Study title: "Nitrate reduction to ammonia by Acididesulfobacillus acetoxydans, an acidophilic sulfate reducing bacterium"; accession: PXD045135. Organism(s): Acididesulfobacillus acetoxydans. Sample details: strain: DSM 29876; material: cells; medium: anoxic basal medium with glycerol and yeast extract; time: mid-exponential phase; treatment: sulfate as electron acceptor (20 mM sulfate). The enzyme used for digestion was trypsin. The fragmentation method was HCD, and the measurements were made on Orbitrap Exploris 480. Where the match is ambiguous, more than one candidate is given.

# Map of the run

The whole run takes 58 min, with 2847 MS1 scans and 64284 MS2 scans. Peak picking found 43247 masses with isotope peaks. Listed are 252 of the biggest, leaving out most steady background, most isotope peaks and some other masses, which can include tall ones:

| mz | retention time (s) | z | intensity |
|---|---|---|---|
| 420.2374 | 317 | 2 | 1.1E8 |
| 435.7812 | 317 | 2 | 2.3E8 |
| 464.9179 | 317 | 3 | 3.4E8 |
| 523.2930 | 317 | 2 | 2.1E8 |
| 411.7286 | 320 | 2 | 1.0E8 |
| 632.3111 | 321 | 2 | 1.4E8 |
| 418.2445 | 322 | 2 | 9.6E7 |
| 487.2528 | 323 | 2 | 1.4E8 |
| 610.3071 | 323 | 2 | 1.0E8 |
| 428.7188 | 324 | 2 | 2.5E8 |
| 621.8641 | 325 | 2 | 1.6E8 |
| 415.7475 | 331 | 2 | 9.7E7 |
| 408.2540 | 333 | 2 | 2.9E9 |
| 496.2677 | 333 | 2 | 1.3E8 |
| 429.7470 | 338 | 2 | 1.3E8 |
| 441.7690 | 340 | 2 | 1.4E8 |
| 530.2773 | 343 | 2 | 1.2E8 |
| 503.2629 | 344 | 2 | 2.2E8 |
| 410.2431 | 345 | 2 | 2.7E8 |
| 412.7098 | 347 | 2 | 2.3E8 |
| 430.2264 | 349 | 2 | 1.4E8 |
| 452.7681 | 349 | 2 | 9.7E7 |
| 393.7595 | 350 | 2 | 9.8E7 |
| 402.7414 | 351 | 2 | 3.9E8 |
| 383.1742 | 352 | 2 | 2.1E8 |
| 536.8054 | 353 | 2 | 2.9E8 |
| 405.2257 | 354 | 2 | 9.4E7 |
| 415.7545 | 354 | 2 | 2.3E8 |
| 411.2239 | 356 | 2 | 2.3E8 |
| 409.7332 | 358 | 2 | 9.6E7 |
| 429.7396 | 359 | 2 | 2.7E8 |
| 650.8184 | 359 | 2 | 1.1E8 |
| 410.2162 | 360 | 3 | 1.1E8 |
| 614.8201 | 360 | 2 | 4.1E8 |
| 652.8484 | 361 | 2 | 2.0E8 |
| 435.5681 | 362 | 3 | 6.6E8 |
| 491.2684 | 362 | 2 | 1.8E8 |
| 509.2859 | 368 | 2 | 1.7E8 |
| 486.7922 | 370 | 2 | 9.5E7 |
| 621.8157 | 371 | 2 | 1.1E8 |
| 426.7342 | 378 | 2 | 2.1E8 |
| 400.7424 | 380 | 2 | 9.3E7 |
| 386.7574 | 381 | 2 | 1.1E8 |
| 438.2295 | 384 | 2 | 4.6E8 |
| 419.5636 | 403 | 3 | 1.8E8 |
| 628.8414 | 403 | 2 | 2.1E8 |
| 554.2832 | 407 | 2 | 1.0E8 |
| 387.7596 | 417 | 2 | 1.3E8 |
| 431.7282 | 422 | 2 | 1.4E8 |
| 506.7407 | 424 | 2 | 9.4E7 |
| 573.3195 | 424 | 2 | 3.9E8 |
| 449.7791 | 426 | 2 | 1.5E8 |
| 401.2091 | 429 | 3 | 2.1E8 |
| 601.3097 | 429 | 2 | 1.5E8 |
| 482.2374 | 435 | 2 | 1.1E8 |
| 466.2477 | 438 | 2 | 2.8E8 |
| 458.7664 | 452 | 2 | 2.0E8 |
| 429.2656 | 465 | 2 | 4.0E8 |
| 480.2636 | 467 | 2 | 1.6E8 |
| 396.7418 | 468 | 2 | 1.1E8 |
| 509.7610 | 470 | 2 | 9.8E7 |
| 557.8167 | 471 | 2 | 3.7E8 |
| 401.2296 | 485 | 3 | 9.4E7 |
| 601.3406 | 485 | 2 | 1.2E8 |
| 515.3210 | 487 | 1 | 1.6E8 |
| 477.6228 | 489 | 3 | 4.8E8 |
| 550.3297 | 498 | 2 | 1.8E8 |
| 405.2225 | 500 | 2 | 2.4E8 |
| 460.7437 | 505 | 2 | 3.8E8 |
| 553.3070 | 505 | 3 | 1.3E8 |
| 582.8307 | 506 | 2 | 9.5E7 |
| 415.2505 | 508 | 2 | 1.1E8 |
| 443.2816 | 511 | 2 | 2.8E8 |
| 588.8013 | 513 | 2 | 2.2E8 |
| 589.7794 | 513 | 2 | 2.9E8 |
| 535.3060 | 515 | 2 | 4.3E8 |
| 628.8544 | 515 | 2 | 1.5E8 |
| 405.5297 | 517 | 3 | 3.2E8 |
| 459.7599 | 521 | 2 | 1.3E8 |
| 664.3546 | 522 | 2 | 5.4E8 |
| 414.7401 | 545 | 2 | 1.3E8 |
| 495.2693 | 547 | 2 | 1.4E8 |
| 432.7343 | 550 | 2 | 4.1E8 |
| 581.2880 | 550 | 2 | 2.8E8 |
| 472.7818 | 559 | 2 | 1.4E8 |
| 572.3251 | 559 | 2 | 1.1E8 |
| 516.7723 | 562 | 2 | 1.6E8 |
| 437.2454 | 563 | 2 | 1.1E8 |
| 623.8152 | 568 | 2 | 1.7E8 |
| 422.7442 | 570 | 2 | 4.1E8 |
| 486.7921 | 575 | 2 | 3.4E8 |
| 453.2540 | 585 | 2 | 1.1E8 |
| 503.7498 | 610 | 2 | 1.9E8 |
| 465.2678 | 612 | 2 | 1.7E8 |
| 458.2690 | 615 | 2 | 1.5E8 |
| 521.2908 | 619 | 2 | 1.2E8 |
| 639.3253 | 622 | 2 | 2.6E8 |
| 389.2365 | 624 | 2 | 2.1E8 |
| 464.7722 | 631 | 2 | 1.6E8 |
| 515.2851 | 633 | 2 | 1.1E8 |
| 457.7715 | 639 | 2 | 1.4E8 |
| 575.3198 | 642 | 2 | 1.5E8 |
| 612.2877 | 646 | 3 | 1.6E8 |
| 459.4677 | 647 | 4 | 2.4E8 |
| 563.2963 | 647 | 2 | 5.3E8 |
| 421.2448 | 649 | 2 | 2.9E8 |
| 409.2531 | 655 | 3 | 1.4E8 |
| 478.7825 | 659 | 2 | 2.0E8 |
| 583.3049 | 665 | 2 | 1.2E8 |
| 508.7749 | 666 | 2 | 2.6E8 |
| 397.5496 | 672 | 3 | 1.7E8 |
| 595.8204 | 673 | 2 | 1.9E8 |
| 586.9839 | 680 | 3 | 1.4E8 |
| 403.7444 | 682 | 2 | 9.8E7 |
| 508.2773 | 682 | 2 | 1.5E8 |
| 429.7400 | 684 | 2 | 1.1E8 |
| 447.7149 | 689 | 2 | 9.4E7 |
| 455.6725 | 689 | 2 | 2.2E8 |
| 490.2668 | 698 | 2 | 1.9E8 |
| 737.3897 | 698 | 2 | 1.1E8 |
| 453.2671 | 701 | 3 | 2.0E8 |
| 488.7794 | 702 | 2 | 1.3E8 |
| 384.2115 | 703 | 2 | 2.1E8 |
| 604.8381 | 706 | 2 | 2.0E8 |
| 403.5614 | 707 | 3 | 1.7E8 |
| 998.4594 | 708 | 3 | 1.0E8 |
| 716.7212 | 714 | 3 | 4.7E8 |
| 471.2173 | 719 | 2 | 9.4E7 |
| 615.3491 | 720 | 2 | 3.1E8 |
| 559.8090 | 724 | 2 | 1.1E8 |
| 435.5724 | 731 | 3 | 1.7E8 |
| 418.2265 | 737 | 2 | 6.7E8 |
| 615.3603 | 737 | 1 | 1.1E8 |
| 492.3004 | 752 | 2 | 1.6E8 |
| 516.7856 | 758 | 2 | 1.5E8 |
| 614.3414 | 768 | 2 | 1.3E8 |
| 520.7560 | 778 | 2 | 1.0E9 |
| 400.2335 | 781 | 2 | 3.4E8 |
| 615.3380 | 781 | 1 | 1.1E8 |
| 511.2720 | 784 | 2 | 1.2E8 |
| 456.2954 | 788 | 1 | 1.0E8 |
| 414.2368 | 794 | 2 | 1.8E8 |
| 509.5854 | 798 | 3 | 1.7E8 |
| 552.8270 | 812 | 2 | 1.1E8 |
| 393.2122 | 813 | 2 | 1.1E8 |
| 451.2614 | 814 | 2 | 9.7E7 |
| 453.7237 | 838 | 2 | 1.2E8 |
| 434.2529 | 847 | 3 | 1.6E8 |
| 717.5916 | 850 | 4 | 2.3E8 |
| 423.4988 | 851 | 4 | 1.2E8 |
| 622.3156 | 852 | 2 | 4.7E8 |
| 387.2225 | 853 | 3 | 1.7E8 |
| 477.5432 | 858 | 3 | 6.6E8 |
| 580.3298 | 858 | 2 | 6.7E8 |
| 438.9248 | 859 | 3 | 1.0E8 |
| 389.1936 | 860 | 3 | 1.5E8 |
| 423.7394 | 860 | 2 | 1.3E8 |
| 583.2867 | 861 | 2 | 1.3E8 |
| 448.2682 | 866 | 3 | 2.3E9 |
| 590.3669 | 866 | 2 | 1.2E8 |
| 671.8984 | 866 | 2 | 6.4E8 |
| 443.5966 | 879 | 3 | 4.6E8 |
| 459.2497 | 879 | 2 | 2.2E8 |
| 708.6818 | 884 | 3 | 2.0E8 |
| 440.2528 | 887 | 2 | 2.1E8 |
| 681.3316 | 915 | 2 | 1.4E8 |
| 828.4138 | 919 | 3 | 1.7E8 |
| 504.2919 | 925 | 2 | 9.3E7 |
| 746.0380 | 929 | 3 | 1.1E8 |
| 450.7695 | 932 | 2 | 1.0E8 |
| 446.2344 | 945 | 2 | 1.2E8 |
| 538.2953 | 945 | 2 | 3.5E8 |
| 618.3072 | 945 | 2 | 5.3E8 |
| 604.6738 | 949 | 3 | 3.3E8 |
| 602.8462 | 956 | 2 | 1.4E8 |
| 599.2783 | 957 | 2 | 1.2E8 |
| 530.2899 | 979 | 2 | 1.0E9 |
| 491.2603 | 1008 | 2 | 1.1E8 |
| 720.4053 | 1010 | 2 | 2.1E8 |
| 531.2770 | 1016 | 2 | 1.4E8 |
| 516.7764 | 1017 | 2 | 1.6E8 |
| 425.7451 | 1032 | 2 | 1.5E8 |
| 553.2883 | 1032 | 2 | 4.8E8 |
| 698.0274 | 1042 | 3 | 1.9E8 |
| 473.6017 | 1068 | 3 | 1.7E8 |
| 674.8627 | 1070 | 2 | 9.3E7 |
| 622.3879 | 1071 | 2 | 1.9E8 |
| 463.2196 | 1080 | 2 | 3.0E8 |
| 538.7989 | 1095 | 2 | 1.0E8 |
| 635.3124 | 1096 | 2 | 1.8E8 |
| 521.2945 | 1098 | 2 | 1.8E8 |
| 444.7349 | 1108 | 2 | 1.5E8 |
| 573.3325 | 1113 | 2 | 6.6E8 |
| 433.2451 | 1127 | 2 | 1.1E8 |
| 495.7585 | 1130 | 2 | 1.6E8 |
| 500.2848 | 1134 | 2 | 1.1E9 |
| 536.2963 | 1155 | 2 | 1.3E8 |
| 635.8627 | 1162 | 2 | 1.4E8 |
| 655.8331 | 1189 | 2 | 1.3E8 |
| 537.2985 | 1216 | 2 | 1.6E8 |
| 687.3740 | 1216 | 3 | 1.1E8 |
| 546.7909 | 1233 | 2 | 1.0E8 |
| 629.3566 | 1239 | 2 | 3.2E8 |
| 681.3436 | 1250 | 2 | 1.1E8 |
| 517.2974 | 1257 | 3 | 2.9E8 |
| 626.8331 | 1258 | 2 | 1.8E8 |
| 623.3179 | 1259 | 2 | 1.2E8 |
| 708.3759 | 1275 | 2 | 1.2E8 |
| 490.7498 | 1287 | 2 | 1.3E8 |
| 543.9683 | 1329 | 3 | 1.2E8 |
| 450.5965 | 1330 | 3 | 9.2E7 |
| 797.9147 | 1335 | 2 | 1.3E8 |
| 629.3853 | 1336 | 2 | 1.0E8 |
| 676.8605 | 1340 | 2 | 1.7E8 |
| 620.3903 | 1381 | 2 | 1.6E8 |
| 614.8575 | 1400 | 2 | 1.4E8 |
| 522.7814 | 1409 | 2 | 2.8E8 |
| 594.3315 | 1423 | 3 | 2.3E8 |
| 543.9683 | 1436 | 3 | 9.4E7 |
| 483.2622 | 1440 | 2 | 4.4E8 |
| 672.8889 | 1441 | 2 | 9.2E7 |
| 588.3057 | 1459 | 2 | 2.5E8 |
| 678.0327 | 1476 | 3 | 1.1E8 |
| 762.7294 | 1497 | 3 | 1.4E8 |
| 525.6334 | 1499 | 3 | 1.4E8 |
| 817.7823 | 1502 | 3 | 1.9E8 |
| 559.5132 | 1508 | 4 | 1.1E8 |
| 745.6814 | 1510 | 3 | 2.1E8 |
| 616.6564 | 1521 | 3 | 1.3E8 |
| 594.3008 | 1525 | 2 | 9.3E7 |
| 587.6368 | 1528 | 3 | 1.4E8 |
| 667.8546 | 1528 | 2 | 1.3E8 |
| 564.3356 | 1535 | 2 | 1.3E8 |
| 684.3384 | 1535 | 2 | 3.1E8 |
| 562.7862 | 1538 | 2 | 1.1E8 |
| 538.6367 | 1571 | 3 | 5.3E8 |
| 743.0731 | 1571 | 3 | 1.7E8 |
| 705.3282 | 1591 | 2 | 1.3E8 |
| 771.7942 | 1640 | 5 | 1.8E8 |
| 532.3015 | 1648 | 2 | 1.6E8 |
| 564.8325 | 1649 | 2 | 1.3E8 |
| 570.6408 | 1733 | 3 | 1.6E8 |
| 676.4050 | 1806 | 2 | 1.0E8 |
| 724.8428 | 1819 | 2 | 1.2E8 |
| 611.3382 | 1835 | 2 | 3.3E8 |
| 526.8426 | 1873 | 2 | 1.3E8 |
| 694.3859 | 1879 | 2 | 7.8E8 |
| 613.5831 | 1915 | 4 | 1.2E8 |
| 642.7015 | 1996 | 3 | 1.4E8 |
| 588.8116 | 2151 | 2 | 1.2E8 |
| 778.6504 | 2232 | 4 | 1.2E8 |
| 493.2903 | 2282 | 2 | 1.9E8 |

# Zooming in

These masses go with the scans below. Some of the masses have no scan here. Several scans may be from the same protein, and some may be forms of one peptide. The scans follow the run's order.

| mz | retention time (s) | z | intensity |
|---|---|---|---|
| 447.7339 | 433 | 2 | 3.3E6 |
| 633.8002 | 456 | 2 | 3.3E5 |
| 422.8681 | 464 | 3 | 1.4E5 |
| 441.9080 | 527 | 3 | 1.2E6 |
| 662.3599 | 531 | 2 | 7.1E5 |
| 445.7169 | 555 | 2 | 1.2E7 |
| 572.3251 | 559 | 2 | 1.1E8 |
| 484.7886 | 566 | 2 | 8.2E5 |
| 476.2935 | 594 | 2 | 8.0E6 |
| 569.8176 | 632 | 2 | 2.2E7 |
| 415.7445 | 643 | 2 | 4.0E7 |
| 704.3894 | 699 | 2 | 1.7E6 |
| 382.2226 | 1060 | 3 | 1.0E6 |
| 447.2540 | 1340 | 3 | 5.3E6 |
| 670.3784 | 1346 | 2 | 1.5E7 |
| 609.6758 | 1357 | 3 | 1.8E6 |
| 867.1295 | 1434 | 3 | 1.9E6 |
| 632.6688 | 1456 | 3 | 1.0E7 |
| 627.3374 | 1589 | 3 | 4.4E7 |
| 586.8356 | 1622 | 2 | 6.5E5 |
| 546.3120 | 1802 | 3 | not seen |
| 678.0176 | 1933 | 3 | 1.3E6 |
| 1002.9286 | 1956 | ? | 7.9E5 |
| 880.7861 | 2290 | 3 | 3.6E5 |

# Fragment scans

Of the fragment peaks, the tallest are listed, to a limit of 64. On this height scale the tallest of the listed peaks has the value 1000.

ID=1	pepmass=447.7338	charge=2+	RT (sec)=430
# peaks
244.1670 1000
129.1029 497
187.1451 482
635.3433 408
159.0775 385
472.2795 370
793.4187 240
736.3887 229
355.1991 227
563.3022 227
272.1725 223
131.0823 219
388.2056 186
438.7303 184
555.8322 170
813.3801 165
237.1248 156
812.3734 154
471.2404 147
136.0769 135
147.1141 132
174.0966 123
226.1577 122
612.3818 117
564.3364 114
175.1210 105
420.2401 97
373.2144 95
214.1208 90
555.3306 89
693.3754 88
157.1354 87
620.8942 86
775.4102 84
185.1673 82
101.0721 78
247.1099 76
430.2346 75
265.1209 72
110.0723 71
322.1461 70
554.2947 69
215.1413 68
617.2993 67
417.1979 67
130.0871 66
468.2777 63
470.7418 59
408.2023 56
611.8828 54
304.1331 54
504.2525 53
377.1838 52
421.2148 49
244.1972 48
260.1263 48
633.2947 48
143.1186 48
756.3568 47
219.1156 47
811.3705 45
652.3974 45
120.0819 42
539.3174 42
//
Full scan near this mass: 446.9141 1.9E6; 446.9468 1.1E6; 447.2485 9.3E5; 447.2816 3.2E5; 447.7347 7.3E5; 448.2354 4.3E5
Assigned peaks: y(1) at 147.1141 | y(2) at 244.1670 | y(3) at 373.2144 | y(4) at 472.2795 | y(5) at 635.3433 | y(6) at 736.3887 | y(7) at 793.4187 | b(2) at 159.0775 | b(3) at 260.1263 | y(1)-H2O at 129.1029 | y(1)-NH3 at 130.0871 | y(2)-H2O at 226.1577 | y(3)-H2O at 355.1991 | y(7)-H2O at 775.4102 | y(7)-H2O++ at 388.2056 | b(5)-H2O at 504.2525 | b(6)-H2O at 633.2947 | a(2) at 131.0823 | prec-H2O++ at 438.7303 | int(TY-CO) at 237.1248 | int(TY-H2O) at 247.1099 | int(TY) at 265.1209 | immonium Y at 136.0769
Candidate: TGTYVEPK (0.99)
Protein: Integrase (DEACI_0319, A0A8S0WQ76)

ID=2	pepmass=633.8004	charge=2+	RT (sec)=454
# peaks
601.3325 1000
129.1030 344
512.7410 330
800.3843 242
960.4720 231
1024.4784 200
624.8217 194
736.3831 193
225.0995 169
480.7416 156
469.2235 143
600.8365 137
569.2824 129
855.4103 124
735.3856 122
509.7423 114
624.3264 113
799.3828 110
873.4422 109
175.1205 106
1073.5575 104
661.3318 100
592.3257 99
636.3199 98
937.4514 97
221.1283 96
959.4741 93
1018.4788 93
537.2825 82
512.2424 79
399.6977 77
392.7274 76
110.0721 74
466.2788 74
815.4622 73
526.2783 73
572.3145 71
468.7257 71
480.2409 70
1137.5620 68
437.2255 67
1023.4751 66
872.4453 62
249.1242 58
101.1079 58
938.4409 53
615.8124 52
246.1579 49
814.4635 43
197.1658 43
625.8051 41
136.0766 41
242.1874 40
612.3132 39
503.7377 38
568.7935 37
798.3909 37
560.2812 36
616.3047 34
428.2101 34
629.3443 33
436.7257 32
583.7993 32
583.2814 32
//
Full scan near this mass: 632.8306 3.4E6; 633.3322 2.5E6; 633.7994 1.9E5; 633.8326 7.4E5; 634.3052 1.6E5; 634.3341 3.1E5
Assigned peaks: y(1) at 175.1205 | y(2) at 246.1579 | y(6) at 661.3318 | y(7) at 798.3909 | y(7)++ at 399.6977 | y(8) at 855.4103 | y(8)++ at 428.2101 | y(9) at 1018.4788 | y(9)++ at 509.7423 | y(10)++ at 583.2814 | b(2) at 249.1242 | a(2) at 221.1283 | immonium H at 110.0721 | immonium Y at 136.0766
Candidate: TFYGHSQAEAR (0.90)
Protein: Integrase (DEACI_0319, A0A8S0WQ76)
Further peaks fit a co-eluting peptide: KLSHYNVM(ox)TR (2+, m/z 632.83): b(2) at 242.1874 | b(4) at 466.2788 | b(5) at 629.3443 | y(5) at 636.3199 | y(6) at 799.3828 | y(8) at 1023.4751

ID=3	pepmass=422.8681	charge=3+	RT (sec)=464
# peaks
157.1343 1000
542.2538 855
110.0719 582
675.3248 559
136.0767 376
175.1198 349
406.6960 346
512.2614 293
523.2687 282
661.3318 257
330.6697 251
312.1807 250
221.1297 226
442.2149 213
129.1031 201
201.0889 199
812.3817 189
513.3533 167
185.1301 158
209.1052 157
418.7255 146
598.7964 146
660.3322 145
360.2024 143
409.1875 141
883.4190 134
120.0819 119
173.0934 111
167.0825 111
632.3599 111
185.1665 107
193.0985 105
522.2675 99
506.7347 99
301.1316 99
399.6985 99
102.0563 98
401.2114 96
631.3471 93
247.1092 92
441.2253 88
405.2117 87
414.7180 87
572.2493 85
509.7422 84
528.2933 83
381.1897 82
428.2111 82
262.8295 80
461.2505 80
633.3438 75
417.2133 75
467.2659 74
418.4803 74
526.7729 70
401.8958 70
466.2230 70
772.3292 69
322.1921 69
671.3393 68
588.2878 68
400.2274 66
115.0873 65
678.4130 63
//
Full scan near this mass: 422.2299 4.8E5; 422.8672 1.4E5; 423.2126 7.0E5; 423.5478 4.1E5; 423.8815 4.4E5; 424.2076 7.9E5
The same neutral mass as scan 2, in a different charge state and at about the same time. The peaks in common include scan 2's y(1), y(6), y(7)++, y(8)++ and y(9)++.
Assigned peaks: y(1) at 175.1198 | y(6) at 661.3318 | y(7)++ at 399.6985 | y(8)++ at 428.2111 | y(9)++ at 509.7422 | a(2) at 221.1297 | immonium E at 102.0563 | immonium H at 110.0719 | immonium F at 120.0819 | immonium Y at 136.0767
Candidate: TFYGHSQAEAR (0.99)
Protein: Integrase (DEACI_0319, A0A8S0WQ76)
Further peaks fit a co-eluting peptide: ALAEAHYAEHR (3+, m/z 423.21): b(2) at 185.1301 | y(2) at 312.1807 | y(3) at 441.2253 | y(4) at 512.2614 | y(5) at 675.3248 | y(6) at 812.3817 | y(7) at 883.4190

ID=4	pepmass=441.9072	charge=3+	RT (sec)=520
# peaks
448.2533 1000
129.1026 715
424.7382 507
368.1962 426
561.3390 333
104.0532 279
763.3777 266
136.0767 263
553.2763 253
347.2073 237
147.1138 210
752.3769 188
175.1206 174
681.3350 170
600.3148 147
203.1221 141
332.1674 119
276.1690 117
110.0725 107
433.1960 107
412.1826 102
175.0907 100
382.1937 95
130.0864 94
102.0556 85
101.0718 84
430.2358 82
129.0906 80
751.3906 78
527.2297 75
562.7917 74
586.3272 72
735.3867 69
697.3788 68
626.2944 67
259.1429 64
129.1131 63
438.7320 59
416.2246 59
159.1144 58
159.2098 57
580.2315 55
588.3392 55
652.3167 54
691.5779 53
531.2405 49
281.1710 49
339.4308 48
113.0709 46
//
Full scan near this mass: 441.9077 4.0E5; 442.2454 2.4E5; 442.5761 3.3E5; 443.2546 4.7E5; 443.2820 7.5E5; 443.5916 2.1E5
Assigned peaks: y(1) at 175.1206 | y(2) at 276.1690 | y(3) at 347.2073 | y(4) at 448.2533 | y(5) at 561.3390 | y(5)++ at 281.1710 | y(9)++ at 562.7917 | b(5) at 600.3148 | b(6) at 763.3777 | b(6)++ at 382.1937 | b(7)++ at 438.7320 | y(2)-NH3 at 259.1429 | a(6) at 735.3867 | immonium E at 102.0556 | immonium R at 129.1131 | immonium Y at 136.0767
Candidate: AKRDEYLTATR (0.99)
Protein: Integrase (DEACI_0319, A0A8S0WQ76)

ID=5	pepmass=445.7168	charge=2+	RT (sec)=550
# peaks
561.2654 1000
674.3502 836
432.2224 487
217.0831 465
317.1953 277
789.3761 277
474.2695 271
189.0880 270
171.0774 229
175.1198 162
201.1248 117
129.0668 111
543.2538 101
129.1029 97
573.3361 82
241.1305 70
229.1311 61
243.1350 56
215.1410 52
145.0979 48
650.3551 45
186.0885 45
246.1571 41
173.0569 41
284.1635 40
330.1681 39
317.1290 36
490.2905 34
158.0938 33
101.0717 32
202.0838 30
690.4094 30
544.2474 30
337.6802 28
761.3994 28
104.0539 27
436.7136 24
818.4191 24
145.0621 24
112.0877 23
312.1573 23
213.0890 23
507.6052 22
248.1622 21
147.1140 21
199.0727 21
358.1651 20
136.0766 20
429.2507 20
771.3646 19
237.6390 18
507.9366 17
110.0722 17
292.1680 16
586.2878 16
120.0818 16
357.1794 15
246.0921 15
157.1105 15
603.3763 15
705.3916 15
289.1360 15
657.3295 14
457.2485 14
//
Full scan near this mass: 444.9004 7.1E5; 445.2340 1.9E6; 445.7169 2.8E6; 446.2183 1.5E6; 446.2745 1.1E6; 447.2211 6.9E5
Assigned peaks: y(1) at 175.1198 | y(2) at 246.1571 | y(3) at 317.1953 | y(4) at 432.2224 | y(5) at 561.2654 | y(6) at 674.3502 | y(6)++ at 337.6802 | y(7) at 789.3761 | b(2) at 217.0831 | b(3) at 330.1681 | y(1)-H2O at 157.1105 | y(1)-NH3 at 158.0938 | y(2)-NH3 at 229.1311 | y(5)-H2O at 543.2538 | y(6)-NH3 at 657.3295 | y(7)-H2O at 771.3646 | b(2)-H2O at 199.0727 | b(3)-H2O at 312.1573 | a(2) at 189.0880 | prec-H2O++ at 436.7136 | int(IE-CO) at 215.1410 | int(IE) at 243.1350 | int(DIE) at 358.1651 | immonium R-NH3 at 112.0877
Candidate: TDIEDAAR (0.99)
Protein: Phage shock protein, PspC, N-terminal (DEACI_0503, A0A8S0WWH1)
Further peaks fit a co-eluting peptide: AGGMVPTTR (2+, m/z 445.23): b(2) at 129.0668 | b(3) at 186.0885 | b(4) at 317.1290 | y(4) at 474.2695 | y(5) at 573.3361 | y(7) at 761.3994 | y(8) at 818.4191

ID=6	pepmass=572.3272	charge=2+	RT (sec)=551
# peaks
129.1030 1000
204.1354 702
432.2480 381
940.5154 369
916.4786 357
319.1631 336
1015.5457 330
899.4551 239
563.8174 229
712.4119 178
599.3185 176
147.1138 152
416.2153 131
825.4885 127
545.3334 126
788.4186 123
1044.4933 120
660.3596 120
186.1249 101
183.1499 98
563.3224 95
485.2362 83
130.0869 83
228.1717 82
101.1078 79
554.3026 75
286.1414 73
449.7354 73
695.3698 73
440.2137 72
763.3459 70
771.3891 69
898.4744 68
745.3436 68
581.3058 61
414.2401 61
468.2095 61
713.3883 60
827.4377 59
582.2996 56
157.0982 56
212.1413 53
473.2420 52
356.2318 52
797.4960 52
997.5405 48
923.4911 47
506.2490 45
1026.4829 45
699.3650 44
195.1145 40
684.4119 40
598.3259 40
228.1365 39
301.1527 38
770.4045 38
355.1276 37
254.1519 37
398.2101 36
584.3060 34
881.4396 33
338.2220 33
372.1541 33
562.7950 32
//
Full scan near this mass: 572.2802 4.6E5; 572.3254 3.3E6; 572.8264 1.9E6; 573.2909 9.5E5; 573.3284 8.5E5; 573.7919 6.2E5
Assigned peaks: y(1) at 147.1138 | y(2) at 204.1354 | y(3) at 319.1631 | y(4) at 432.2480 | y(5) at 545.3334 | y(6) at 660.3596 | y(7) at 788.4186 | y(8) at 916.4786 | y(9) at 1015.5457 | b(2) at 228.1717 | b(3) at 356.2318 | b(5) at 599.3185 | b(7) at 825.4885 | b(8) at 940.5154 | b(9) at 997.5405 | y(1)-H2O at 129.1030 | y(1)-NH3 at 130.0869 | y(2)-H2O at 186.1249 | y(3)-H2O at 301.1527 | y(4)-H2O at 414.2401 | y(7)-H2O at 770.4045 | y(7)-NH3 at 771.3891 | y(8)-H2O at 898.4744 | y(8)-NH3 at 899.4551 | y(8)-H2O++ at 449.7354 | b(3)-H2O at 338.2220 | b(5)-H2O at 581.3058 | b(6)-NH3 at 695.3698 | b(8)-NH3 at 923.4911 | a(1) at 101.1078 | a(7) at 797.4960 | prec-H2O++ at 563.3224 | prec-NH3++ at 563.8174 | int(VQ) at 228.1365 | int(IDG) at 286.1414 | int(QQD) at 372.1541 | int(QQDI) at 485.2362
Candidate: KVQQDIIDGK (0.99)
Protein: Basic membrane protein (DEACI_0588, A0A8S0XX55)

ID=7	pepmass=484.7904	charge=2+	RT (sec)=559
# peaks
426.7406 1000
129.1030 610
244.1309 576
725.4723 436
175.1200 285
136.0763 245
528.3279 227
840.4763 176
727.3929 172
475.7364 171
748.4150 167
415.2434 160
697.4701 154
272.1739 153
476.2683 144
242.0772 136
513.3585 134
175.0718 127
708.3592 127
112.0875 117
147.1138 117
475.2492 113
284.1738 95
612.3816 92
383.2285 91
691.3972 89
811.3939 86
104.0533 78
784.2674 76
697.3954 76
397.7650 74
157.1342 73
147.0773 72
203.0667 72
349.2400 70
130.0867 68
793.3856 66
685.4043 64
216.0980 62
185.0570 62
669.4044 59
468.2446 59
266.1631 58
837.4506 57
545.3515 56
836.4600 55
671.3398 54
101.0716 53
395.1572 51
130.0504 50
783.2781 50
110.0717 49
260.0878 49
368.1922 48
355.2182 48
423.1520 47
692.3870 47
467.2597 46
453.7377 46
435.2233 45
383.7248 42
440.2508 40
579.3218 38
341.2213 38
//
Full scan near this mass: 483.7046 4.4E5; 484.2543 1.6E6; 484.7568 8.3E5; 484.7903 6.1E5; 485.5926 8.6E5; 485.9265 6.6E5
Assigned peaks: y(1) at 147.1138 | y(2) at 284.1738 | y(5) at 727.3929 | y(6) at 840.4763 | b(5) at 685.4043 | y(1)-H2O at 129.1030 | y(1)-NH3 at 130.0867 | y(2)-H2O at 266.1631 | immonium H at 110.0717
Candidate: KLWEKHK (0.90)
Protein: Uncharacterized protein (DEACI_1604, A0A8S0WXG5)

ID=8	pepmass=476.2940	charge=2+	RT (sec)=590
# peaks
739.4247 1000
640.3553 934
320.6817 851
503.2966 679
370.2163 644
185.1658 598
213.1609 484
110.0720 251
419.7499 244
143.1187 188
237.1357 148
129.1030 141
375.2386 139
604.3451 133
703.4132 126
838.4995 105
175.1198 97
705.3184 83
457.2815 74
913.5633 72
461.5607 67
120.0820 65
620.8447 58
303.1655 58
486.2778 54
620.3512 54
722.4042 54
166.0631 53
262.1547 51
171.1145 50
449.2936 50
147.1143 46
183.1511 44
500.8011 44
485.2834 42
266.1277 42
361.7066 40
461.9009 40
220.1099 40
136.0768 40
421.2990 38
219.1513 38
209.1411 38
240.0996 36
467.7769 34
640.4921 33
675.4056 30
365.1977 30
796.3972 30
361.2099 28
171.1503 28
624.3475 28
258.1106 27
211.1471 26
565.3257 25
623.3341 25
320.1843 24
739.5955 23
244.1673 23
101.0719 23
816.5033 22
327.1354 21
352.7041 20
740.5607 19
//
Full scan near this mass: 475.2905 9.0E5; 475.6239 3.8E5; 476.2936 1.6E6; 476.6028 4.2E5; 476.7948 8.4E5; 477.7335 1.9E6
Assigned peaks: y(1) at 175.1198 | y(2) at 262.1547 | y(3) at 375.2386 | y(4) at 503.2966 | y(5) at 640.3553 | y(5)++ at 320.6817 | y(6) at 739.4247 | y(6)++ at 370.2163 | y(7) at 838.4995 | y(7)++ at 419.7499 | b(2) at 213.1609 | b(4) at 449.2936 | y(4)-H2O at 485.2834 | y(5)-NH3 at 623.3341 | y(6)-NH3 at 722.4042 | y(6)-H2O++ at 361.2099 | y(6)-NH3++ at 361.7066 | a(2) at 185.1658 | prec-NH3++ at 467.7769 | int(VH-CO) at 209.1411 | int(VH) at 237.1357 | int(HQ) at 266.1277 | int(VHQ) at 365.1977 | immonium Q at 101.0719 | immonium H at 110.0720
Candidate: LVVHQLSR (0.99)
Protein: Uncharacterized protein (DEACI_1604, A0A8S0WXG5)

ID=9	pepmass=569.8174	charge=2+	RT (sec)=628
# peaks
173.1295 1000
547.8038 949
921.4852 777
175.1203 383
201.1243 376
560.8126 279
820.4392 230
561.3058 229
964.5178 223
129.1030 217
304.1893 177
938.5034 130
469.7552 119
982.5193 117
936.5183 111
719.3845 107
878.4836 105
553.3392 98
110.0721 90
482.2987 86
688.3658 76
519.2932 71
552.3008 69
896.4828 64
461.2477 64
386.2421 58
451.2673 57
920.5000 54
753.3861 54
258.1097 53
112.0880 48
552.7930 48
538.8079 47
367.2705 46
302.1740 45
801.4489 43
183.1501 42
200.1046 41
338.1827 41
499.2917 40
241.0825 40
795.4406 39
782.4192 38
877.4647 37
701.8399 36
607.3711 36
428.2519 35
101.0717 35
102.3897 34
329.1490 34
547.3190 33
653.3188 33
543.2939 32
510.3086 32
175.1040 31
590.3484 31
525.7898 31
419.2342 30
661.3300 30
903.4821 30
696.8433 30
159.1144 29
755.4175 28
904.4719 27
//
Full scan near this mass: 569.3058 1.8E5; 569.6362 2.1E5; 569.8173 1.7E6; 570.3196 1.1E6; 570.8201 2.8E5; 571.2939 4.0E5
Assigned peaks: y(1) at 175.1203 | y(2) at 338.1827 | y(3) at 451.2673 | y(4) at 607.3711 | y(4)++ at 304.1893 | y(6)++ at 419.2342 | y(7) at 938.5034 | y(7)++ at 469.7552 | y(8)++ at 519.2932 | b(2) at 201.1243 | b(3) at 302.1740 | b(6) at 688.3658 | b(7) at 801.4489 | b(8) at 964.5178 | y(4)-NH3 at 590.3484 | y(5)-NH3 at 719.3845 | y(6)-NH3 at 820.4392 | y(7)-H2O at 920.5000 | y(7)-NH3 at 921.4852 | y(7)-NH3++ at 461.2477 | a(2) at 173.1295 | a(8) at 936.5183 | prec-H2O++ at 560.8126 | prec-NH3++ at 561.3058 | immonium R-NH3 at 112.0880
Candidate: TVTTERLYR (0.99)
Protein: Phage shock protein, PspC, N-terminal (DEACI_0503, A0A8S0WWH1)

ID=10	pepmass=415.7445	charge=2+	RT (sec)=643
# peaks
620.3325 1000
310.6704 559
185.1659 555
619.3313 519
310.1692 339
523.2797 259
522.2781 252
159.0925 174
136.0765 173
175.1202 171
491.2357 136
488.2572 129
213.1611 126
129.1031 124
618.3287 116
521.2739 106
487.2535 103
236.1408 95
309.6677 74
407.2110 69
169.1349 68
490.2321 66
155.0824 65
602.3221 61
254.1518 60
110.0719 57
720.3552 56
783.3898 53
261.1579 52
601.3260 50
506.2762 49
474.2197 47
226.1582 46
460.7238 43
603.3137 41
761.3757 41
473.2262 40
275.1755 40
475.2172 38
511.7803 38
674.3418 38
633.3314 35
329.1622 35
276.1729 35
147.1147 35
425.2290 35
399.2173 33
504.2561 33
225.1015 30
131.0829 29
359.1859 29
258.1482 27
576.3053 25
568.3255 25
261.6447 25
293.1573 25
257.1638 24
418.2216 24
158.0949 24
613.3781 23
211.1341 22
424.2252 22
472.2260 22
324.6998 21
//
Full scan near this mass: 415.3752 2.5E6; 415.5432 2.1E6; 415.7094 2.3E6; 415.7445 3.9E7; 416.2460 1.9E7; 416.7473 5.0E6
Assigned peaks: y(1) at 147.1147 | y(2) at 261.1579 | y(3) at 424.2252 | y(4) at 521.2739 | y(5) at 618.3287 | y(5)++ at 309.6677 | b(2) at 213.1611 | y(1)-H2O at 129.1031 | a(2) at 185.1659 | immonium Y at 136.0765
Candidate: IVPPYNK (0.95)
Protein: Basic membrane protein (DEACI_0588, A0A8S0XX55)

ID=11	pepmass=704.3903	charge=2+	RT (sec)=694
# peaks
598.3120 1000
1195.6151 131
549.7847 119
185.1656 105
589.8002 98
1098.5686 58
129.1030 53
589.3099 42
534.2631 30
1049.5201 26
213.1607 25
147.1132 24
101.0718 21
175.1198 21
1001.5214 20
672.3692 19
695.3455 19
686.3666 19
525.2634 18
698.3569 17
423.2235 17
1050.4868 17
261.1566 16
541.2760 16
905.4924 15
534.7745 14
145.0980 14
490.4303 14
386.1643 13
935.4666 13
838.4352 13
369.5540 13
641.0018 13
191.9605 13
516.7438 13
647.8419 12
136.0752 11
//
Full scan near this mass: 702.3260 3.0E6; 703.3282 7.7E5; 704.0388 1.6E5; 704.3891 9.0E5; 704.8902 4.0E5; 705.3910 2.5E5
Relative to scan 10, this peptide measures about 577.29 Da heavier. Recurring here: that scan's b(2), y(1) and y(2). Shifted by that mass, divided by the ion's charge: that scan's y(4) to 1098.5686 (y(9) here), y(5) to 1195.6151 (y(10) here), y(5)++ to 598.3120 (y(10)++ here).
Assigned peaks: y(1) at 147.1132 | y(2) at 261.1566 | y(4) at 525.2634 | y(9) at 1098.5686 | y(9)++ at 549.7847 | y(10) at 1195.6151 | y(10)++ at 598.3120 | y(11)++ at 647.8419 | b(2) at 213.1607 | y(1)-H2O at 129.1030 | y(9)-NH3++ at 541.2760 | y(10)-H2O++ at 589.3099 | y(10)-NH3++ at 589.8002 | a(2) at 185.1656 | immonium Y at 136.0752
Candidate: IVPPYNKATYNK (0.99)
Protein: Basic membrane protein (DEACI_0588, A0A8S0XX55)

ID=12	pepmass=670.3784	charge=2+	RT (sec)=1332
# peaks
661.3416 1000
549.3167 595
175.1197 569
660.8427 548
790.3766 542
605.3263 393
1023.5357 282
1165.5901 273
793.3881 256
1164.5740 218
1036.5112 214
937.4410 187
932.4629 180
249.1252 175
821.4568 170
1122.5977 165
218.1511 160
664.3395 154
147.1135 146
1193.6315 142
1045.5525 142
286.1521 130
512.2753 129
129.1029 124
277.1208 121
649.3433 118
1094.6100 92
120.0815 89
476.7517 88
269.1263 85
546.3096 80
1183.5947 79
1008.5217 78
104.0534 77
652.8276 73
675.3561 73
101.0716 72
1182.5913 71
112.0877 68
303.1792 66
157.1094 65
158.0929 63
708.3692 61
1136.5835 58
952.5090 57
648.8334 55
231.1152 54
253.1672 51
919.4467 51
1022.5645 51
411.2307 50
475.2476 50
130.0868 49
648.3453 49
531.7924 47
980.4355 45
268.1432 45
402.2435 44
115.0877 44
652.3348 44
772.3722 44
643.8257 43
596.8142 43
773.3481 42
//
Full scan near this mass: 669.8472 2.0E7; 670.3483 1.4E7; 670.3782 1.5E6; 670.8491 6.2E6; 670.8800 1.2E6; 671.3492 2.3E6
Assigned peaks: y(1) at 147.1135 | y(2) at 218.1511 | b(6) at 708.3692 | b(7) at 821.4568 | b(7)++ at 411.2307 | b(8)++ at 476.7517 | b(9) at 1023.5357 | b(9)++ at 512.2753 | b(10) at 1122.5977 | b(11) at 1193.6315 | y(1)-H2O at 129.1029 | y(1)-NH3 at 130.0868 | a(10) at 1094.6100 | immonium M at 104.0534 | immonium R-NH3 at 112.0877
Candidate: RPVPEELMAVAK (0.99)
Protein: Uncharacterized protein (DEACI_1604, A0A8S0WXG5)
Further peaks fit a co-eluting peptide: EFLREDFVQR (2+, m/z 669.85): y(1) at 175.1197 | b(2) at 277.1208 | y(2) at 303.1792 | b(4) at 546.3096 | y(4) at 549.3167 | y(5) at 664.3395 | b(6) at 790.3766 | y(6) at 793.3881 | b(7) at 937.4410 | b(8) at 1036.5112 | b(9) at 1164.5740

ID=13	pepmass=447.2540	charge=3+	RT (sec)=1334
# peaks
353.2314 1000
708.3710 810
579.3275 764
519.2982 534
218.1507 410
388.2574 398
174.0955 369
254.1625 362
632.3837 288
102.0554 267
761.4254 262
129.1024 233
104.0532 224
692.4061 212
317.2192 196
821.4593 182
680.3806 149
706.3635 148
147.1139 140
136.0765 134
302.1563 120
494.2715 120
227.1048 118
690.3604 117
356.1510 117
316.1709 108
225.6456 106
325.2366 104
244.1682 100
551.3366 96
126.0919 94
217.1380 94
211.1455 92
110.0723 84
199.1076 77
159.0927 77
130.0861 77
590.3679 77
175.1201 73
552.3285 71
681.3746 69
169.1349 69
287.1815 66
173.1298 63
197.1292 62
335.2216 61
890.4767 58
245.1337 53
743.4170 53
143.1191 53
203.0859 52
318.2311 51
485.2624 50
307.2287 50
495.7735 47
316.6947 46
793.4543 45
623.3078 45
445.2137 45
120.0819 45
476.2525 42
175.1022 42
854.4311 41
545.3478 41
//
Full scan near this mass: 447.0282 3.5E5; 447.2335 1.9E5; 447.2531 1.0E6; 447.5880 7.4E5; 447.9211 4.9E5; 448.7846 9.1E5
The same neutral mass as scan 12, at another charge and at about the same time. The peaks in common include that scan's b(6), b(7), y(1) and y(2).
Assigned peaks: y(1) at 147.1139 | y(2) at 218.1507 | y(3) at 317.2192 | y(4) at 388.2574 | y(5) at 519.2982 | y(6) at 632.3837 | y(6)++ at 316.6947 | y(7) at 761.4254 | y(8) at 890.4767 | b(2) at 254.1625 | b(3) at 353.2314 | b(4)++ at 225.6456 | b(5) at 579.3275 | b(6) at 708.3710 | b(7) at 821.4593 | y(1)-H2O at 129.1024 | y(1)-NH3 at 130.0861 | y(7)-H2O at 743.4170 | y(9)-H2O++ at 485.2624 | b(3)-H2O at 335.2216 | b(6)-H2O at 690.3604 | a(3) at 325.2366 | a(5) at 551.3366 | a(6) at 680.3806 | int(PV-CO) at 169.1349 | int(PV) at 197.1292 | int(PE-CO) at 199.1076 | int(MA) at 203.0859 | int(LM-CO) at 217.1380 | int(PE) at 227.1048 | int(LM) at 245.1337 | int(MAV) at 302.1563 | int(LMA) at 316.1709 | int(ELMA) at 445.2137 | immonium E at 102.0554 | immonium M at 104.0532
Candidate: RPVPEELMAVAK (0.99)
Protein: Uncharacterized protein (DEACI_1604, A0A8S0WXG5)

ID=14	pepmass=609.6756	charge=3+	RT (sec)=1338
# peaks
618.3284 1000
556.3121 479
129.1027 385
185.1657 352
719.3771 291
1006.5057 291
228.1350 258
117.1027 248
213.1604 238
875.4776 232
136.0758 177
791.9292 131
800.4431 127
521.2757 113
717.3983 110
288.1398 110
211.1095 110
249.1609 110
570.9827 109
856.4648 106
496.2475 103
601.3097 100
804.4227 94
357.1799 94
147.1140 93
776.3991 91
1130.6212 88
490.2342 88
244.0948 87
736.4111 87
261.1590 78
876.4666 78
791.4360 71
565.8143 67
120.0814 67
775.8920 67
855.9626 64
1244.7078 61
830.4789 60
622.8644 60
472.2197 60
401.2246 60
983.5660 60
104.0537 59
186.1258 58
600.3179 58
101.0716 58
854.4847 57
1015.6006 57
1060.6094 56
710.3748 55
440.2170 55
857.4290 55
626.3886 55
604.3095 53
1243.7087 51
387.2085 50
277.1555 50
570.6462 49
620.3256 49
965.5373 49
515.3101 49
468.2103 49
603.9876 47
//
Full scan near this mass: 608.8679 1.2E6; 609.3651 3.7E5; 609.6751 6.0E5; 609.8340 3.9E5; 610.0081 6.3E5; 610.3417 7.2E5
Relative to scan 10, the neutral mass is about 996.53 Da heavier. Shared peaks include scan 10's y(1), y(2), y(4) and y(5).
Assigned peaks: y(1) at 147.1140 | y(2) at 261.1590 | y(4) at 521.2757 | y(5) at 618.3284 | y(6) at 717.3983 | y(7) at 830.4789 | y(9) at 1015.6006 | y(10) at 1130.6212 | y(10)++ at 565.8143 | y(11) at 1243.7087 | y(13)++ at 736.4111 | y(14)++ at 800.4431 | b(2) at 228.1350 | y(1)-H2O at 129.1027 | y(5)-NH3 at 601.3097 | y(14)-H2O++ at 791.4360 | y(14)-NH3++ at 791.9292 | y(15)-NH3++ at 855.9626 | b(2)-NH3 at 211.1095 | prec-NH3+++ at 603.9876 | int(QDI) at 357.1799 | int(PPYN) at 472.2197 | immonium Q at 101.0716 | immonium Y at 136.0758 | y(15)-NH3++ iso1 at 856.4648 | y(11) iso1 at 1244.7078
Candidate: VQQDIIDGKIVPPYNK (0.99)
Protein: Basic membrane protein (DEACI_0588, A0A8S0XX55)
Further peaks fit a co-eluting peptide: VIMGVYPPSAGK (2+, m/z 609.84): b(2) at 213.1604 | b(4) at 401.2246 | y(6) at 556.3121 | y(7) at 719.3771 | y(10) at 1006.5057

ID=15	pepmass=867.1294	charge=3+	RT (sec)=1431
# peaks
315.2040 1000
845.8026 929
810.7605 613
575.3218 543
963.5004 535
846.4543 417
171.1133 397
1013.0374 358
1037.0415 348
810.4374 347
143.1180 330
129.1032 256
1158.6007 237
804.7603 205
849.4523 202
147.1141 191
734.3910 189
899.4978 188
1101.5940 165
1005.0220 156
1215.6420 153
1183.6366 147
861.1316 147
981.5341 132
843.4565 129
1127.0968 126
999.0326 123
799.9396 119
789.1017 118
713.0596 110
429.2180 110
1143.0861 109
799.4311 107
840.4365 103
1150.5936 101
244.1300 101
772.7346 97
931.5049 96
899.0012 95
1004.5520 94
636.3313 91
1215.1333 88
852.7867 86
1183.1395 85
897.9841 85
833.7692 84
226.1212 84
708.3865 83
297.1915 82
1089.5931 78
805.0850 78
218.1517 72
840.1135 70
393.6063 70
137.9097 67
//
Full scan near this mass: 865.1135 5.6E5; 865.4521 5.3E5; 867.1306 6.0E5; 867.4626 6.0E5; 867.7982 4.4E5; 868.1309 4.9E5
Assigned peaks: y(1) at 147.1141 | y(2) at 218.1517 | y(3) at 315.2040 | y(5) at 575.3218 | y(14)++ at 799.4311 | y(16)++ at 899.0012 | y(18)++ at 1037.0415 | y(20)++ at 1158.6007 | y(20)+++ at 772.7346 | y(21)++ at 1215.1333 | y(22)+++ at 843.4565 | b(2) at 171.1133 | b(11)++ at 636.3313 | b(13)++ at 734.3910 | b(15)++ at 849.4523 | b(16)++ at 897.9841 | b(17)++ at 963.5004 | b(18)++ at 1013.0374 | b(20)++ at 1143.0861 | y(1)-H2O at 129.1032 | y(3)-H2O at 297.1915 | y(21)-CH4SO++ at 1183.1395 | b(8)-CH4SO at 810.4374 | b(8)-NH3++ at 429.2180 | b(15)-H2O++ at 840.4365 | a(2) at 143.1180 | prec-CH4SO+++ at 845.8026 | prec-H2O+++ at 861.1316 | int(DK) at 244.1300 | y(14)++ iso1 at 799.9396 | y(16)++ iso1 at 899.4978 | y(21)-CH4SO++ iso1 at 1183.6366 | y(21)++ iso1 at 1215.6420
Candidate: AVLDKM(ox)EAQLRPVETPMVPYPAK (0.98)
Protein: Uncharacterized protein (DEACI_1604, A0A8S0WXG5)

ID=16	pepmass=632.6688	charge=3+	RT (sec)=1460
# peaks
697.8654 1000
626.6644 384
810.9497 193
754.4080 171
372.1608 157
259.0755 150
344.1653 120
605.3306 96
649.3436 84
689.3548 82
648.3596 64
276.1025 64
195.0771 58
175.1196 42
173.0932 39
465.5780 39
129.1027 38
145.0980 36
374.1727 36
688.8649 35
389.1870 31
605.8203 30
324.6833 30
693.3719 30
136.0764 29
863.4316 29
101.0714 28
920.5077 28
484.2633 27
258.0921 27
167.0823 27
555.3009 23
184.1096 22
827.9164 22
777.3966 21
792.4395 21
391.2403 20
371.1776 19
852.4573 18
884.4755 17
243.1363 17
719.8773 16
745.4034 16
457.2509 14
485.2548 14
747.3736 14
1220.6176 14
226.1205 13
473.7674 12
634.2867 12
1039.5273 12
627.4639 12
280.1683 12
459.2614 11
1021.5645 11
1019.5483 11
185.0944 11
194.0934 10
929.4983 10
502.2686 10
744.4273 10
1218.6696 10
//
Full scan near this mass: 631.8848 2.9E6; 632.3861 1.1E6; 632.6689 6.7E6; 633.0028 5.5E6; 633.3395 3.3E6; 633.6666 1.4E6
Assigned peaks: y(1) at 175.1196 | y(5) at 648.3596 | y(5)++ at 324.6833 | y(8)++ at 473.7674 | y(9)++ at 555.3009 | y(10)++ at 605.8203 | y(11)++ at 649.3436 | y(12)++ at 697.8654 | y(13)++ at 754.4080 | y(14)++ at 810.9497 | y(15)++ at 884.4755 | b(2) at 276.1025 | b(3) at 389.1870 | b(4) at 502.2686 | y(8)-NH3 at 929.4983 | y(12)-H2O++ at 688.8649 | y(12)-NH3++ at 689.3548 | y(13)-H2O++ at 745.4034 | b(2)-H2O at 258.0921 | b(2)-NH3 at 259.0755 | b(3)-H2O at 371.1776 | b(3)-NH3 at 372.1608 | b(4)-H2O at 484.2633 | a(1) at 101.0714 | prec-H2O+++ at 626.6644 | int(PS-H2O) at 167.0823 | int(PS) at 185.0944 | int(PSTYGQ) at 634.2867 | immonium Y at 136.0764
Candidate: QM(ox)ILPSTYGQIPGYRR (0.99)
Protein: Uncharacterized protein (DEACI_1604, A0A8S0WXG5)

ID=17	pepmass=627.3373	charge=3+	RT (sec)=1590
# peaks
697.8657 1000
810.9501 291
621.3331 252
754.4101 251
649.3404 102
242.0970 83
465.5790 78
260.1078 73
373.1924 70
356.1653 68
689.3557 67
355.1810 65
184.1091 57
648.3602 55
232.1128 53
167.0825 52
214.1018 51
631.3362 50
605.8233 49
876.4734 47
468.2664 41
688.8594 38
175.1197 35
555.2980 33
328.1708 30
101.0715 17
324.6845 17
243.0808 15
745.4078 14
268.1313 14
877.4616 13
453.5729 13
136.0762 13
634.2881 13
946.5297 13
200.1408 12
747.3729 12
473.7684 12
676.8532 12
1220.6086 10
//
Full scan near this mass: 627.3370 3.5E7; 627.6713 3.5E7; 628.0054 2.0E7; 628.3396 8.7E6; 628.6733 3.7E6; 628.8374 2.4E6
Against scan 16, this peptide measures about 15.99 Da lighter. The peaks in common include that scan's y(5)++, y(8)++, y(9)++, y(10)++, y(11)++, y(12)++, y(13)++ and y(14)++. Moved by the same mass, divided by the ion's charge: that scan's b(2) to 260.1078, b(3) to 373.1924, y(15)++ to 876.4734.
Assigned peaks: y(1) at 175.1197 | y(5) at 648.3602 | y(5)++ at 324.6845 | y(8) at 946.5297 | y(8)++ at 473.7684 | y(9)++ at 555.2980 | y(10)++ at 605.8233 | y(11)++ at 649.3404 | y(12)++ at 697.8657 | y(13)++ at 754.4101 | y(14)++ at 810.9501 | y(15)++ at 876.4734 | b(2) at 260.1078 | b(3) at 373.1924 | y(5)-NH3 at 631.3362 | y(12)-H2O++ at 688.8594 | y(12)-NH3++ at 689.3557 | y(13)-H2O++ at 745.4078 | b(2)-H2O at 242.0970 | b(2)-NH3 at 243.0808 | b(3)-H2O at 355.1810 | b(3)-NH3 at 356.1653 | b(4)-H2O at 468.2664 | a(1) at 101.0715 | a(2) at 232.1128 | prec-H2O+++ at 621.3331 | int(PSTYGQ) at 634.2881 | immonium Y at 136.0762
Candidate: QMILPSTYGQIPGYRR (0.99)
Protein: Uncharacterized protein (DEACI_1604, A0A8S0WXG5)

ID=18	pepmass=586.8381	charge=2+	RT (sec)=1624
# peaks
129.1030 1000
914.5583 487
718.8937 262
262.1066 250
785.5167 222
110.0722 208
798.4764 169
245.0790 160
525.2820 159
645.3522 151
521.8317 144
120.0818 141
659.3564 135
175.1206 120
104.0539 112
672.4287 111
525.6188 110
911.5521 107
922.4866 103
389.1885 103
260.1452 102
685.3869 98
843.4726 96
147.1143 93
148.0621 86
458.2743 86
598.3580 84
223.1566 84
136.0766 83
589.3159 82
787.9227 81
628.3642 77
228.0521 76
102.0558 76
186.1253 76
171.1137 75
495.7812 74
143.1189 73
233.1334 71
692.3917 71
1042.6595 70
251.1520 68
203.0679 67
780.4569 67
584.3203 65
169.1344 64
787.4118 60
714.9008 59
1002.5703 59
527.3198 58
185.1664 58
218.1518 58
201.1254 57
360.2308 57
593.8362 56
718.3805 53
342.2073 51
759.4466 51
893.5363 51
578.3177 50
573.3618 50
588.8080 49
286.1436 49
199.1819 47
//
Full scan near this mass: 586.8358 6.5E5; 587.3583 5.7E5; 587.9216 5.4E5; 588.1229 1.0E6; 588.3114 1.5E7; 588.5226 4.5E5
Assigned peaks: y(1) at 148.0621 | y(2) at 262.1066 | y(9) at 1002.5703 | b(2) at 171.1137 | b(3) at 286.1436 | b(5) at 527.3198 | b(6) at 598.3580 | b(7) at 685.3869 | b(8) at 798.4764 | b(9) at 911.5521 | y(2)-NH3 at 245.0790 | b(8)-H2O at 780.4569 | b(9)-H2O at 893.5363 | a(2) at 143.1189 | prec-NH3++ at 578.3177 | immonium E at 102.0558
Candidate: AVDKLASLINE (0.90)
Protein: Integrase (DEACI_0319, A0A8S0WQ76)
Further peaks fit a co-eluting peptide: MKELVELLAK (2+, m/z 587.35): y(1) at 147.1143 | y(2) at 218.1518 | b(2) at 260.1452 | b(3) at 389.1885 | y(5) at 573.3618 | y(6) at 672.4287 | y(7) at 785.5167 | b(7) at 843.4726 | y(8) at 914.5583 | y(9) at 1042.6595

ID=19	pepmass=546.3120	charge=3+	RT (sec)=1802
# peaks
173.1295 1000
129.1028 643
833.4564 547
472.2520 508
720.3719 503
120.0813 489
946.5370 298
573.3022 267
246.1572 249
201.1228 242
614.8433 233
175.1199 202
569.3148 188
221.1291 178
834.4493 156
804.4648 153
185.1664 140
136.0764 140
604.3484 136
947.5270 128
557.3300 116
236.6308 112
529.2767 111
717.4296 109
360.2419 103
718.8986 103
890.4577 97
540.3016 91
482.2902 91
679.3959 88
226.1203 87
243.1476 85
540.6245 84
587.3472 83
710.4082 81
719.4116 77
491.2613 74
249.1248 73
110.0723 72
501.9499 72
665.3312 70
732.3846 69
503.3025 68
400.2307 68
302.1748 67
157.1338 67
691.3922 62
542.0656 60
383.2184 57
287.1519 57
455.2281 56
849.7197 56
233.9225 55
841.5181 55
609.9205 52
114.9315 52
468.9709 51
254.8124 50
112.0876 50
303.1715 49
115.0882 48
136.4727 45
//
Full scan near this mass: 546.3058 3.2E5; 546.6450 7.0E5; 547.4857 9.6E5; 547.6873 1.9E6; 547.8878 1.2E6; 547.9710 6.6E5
Assigned peaks: y(1) at 175.1199 | y(2) at 246.1572 | y(4) at 472.2520 | y(4)++ at 236.6308 | y(5) at 573.3022 | y(5)++ at 287.1519 | y(6) at 720.3719 | y(7) at 833.4564 | y(8) at 946.5370 | y(12)++ at 718.8986 | b(2) at 201.1228 | b(3) at 302.1748 | b(7) at 804.4648 | y(4)-NH3 at 455.2281 | a(2) at 173.1295 | prec-H2O+++ at 540.3016 | int(TF-CO) at 221.1291 | int(NK) at 243.1476 | int(TF) at 249.1248 | int(TFNK) at 491.2613 | int(FNKI) at 503.3025 | immonium R-NH3 at 112.0876 | immonium F at 120.0813
Candidate: SITFNKILFTPEAR (0.99)
Protein: Alcohol dehydrogenase GroES-like domain protein (DEACI_1496, A0A8S0VWG3)

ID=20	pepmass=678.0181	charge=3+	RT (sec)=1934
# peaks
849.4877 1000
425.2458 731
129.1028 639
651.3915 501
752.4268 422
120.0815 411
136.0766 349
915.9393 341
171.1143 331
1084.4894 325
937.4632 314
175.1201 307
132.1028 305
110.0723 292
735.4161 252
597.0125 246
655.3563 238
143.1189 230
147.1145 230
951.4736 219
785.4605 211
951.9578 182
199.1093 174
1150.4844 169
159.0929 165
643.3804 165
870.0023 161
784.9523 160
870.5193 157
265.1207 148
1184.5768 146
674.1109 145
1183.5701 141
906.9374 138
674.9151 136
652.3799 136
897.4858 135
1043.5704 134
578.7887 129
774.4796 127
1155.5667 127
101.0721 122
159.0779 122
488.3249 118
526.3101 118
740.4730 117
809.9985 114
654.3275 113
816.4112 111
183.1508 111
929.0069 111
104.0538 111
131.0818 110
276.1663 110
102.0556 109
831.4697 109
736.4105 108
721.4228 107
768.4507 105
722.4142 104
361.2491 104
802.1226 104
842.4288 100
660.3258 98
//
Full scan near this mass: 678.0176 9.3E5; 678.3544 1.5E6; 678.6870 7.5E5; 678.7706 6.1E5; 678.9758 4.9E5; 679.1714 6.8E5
Assigned peaks: y(1) at 175.1201 | y(2) at 276.1663 | y(4) at 488.3249 | y(5) at 651.3915 | y(6) at 752.4268 | y(7) at 849.4877 | y(7)++ at 425.2458 | b(9) at 1084.4894 | b(10) at 1183.5701 | y(6)-NH3 at 735.4161 | y(7)-H2O at 831.4697 | a(10) at 1155.5667 | immonium Q at 101.0721 | immonium E at 102.0556 | immonium H at 110.0723 | immonium F at 120.0815 | immonium Y at 136.0766 | immonium W at 159.0929 | b(10) iso1 at 1184.5768
Candidate: FEQWHELGGVPTYVLTR (0.90)
Protein: Uncharacterized protein (DEACI_1604, A0A8S0WXG5)

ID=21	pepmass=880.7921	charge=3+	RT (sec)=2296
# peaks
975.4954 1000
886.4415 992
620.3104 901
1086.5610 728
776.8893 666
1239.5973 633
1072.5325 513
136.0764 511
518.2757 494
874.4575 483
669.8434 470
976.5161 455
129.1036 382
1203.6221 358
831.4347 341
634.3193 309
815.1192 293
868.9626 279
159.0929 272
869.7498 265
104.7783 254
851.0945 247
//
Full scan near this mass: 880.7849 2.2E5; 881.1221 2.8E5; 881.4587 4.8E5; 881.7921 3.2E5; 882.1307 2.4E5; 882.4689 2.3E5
Assigned peaks: y(4) at 518.2757 | y(7) at 831.4347 | y(9) at 975.4954 | y(11) at 1203.6221 | b(12) at 1239.5973 | b(12)++ at 620.3104 | b(13)++ at 669.8434 | b(15)++ at 776.8893 | y(1)-H2O at 129.1036 | immonium W at 159.0929
Candidate: APLTIGHEFSGEVVDIGSDVVGWQK (0.90)
Protein: Alcohol dehydrogenase GroES-like domain protein (DEACI_1496, A0A8S0VWG3)

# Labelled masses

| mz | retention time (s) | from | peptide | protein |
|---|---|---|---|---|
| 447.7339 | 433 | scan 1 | TGTYVEPK | Integrase (A0A8S0WQ76) |
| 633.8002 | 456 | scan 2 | TFYGHSQAEAR | Integrase (A0A8S0WQ76) |
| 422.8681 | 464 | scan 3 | TFYGHSQAEAR | Integrase (A0A8S0WQ76) |
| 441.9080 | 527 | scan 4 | AKRDEYLTATR | Integrase (A0A8S0WQ76) |
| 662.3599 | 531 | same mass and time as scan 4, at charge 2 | AKRDEYLTATR | Integrase (A0A8S0WQ76) |
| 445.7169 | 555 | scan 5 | TDIEDAAR | Phage shock protein, PspC, N-terminal (A0A8S0WWH1) |
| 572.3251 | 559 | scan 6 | KVQQDIIDGK | Basic membrane protein (A0A8S0XX55) |
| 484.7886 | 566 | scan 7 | KLWEKHK | Uncharacterized protein (A0A8S0WXG5) |
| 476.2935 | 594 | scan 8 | LVVHQLSR | Uncharacterized protein (A0A8S0WXG5) |
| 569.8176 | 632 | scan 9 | TVTTERLYR | Phage shock protein, PspC, N-terminal (A0A8S0WWH1) |
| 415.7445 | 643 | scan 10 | IVPPYNK | Basic membrane protein (A0A8S0XX55) |
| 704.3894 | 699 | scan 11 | IVPPYNKATYNK | Basic membrane protein (A0A8S0XX55) |
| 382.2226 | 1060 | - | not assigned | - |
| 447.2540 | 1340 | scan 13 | RPVPEELMAVAK | Uncharacterized protein (A0A8S0WXG5) |
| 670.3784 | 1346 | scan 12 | RPVPEELMAVAK | Uncharacterized protein (A0A8S0WXG5) |
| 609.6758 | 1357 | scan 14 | VQQDIIDGKIVPPYNK | Basic membrane protein (A0A8S0XX55) |
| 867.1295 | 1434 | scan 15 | AVLDKM(ox)EAQLRPVETPMVPYPAK | Uncharacterized protein (A0A8S0WXG5) |
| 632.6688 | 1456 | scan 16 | QM(ox)ILPSTYGQIPGYRR | Uncharacterized protein (A0A8S0WXG5) |
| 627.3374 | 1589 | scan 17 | QMILPSTYGQIPGYRR | Uncharacterized protein (A0A8S0WXG5) |
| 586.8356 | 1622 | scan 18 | AVDKLASLINE | Integrase (A0A8S0WQ76) |
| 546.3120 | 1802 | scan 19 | SITFNKILFTPEAR | Alcohol dehydrogenase GroES-like domain protein (A0A8S0VWG3) |
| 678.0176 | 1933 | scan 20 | FEQWHELGGVPTYVLTR | Uncharacterized protein (A0A8S0WXG5) |
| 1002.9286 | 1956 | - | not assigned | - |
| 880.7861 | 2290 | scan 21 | APLTIGHEFSGEVVDIGSDVVGWQK | Alcohol dehydrogenase GroES-like domain protein (A0A8S0VWG3) |

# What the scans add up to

- Scans 1, 2, 3, 4 and 18: 4 peptides of Integrase (DEACI_0319, A0A8S0WQ76). These scans cover residues 42-71 and 380-390 of its 390 residues.
- Scans 5 and 9: 2 peptides of Phage shock protein, PspC, N-terminal (DEACI_0503, A0A8S0WWH1). These scans cover residues 2-10 and 92-99 of its 159 residues.
- Scans 6, 10, 11 and 14: 4 peptides of Basic membrane protein (DEACI_0588, A0A8S0XX55). These scans cover residues 328-349 of its 355 residues.
- Scans 7, 8, 12, 13, 15, 16, 17 and 20: 6 peptides of Uncharacterized protein (DEACI_1604, A0A8S0WXG5). These scans cover residues 2-24, 34-41, 167-190 and 198-225 of its 227 residues.
- Scans 19 and 21: 2 peptides of Alcohol dehydrogenase GroES-like domain protein (DEACI_1496, A0A8S0VWG3). These scans cover residues 52-76 and 337-350 of its 352 residues.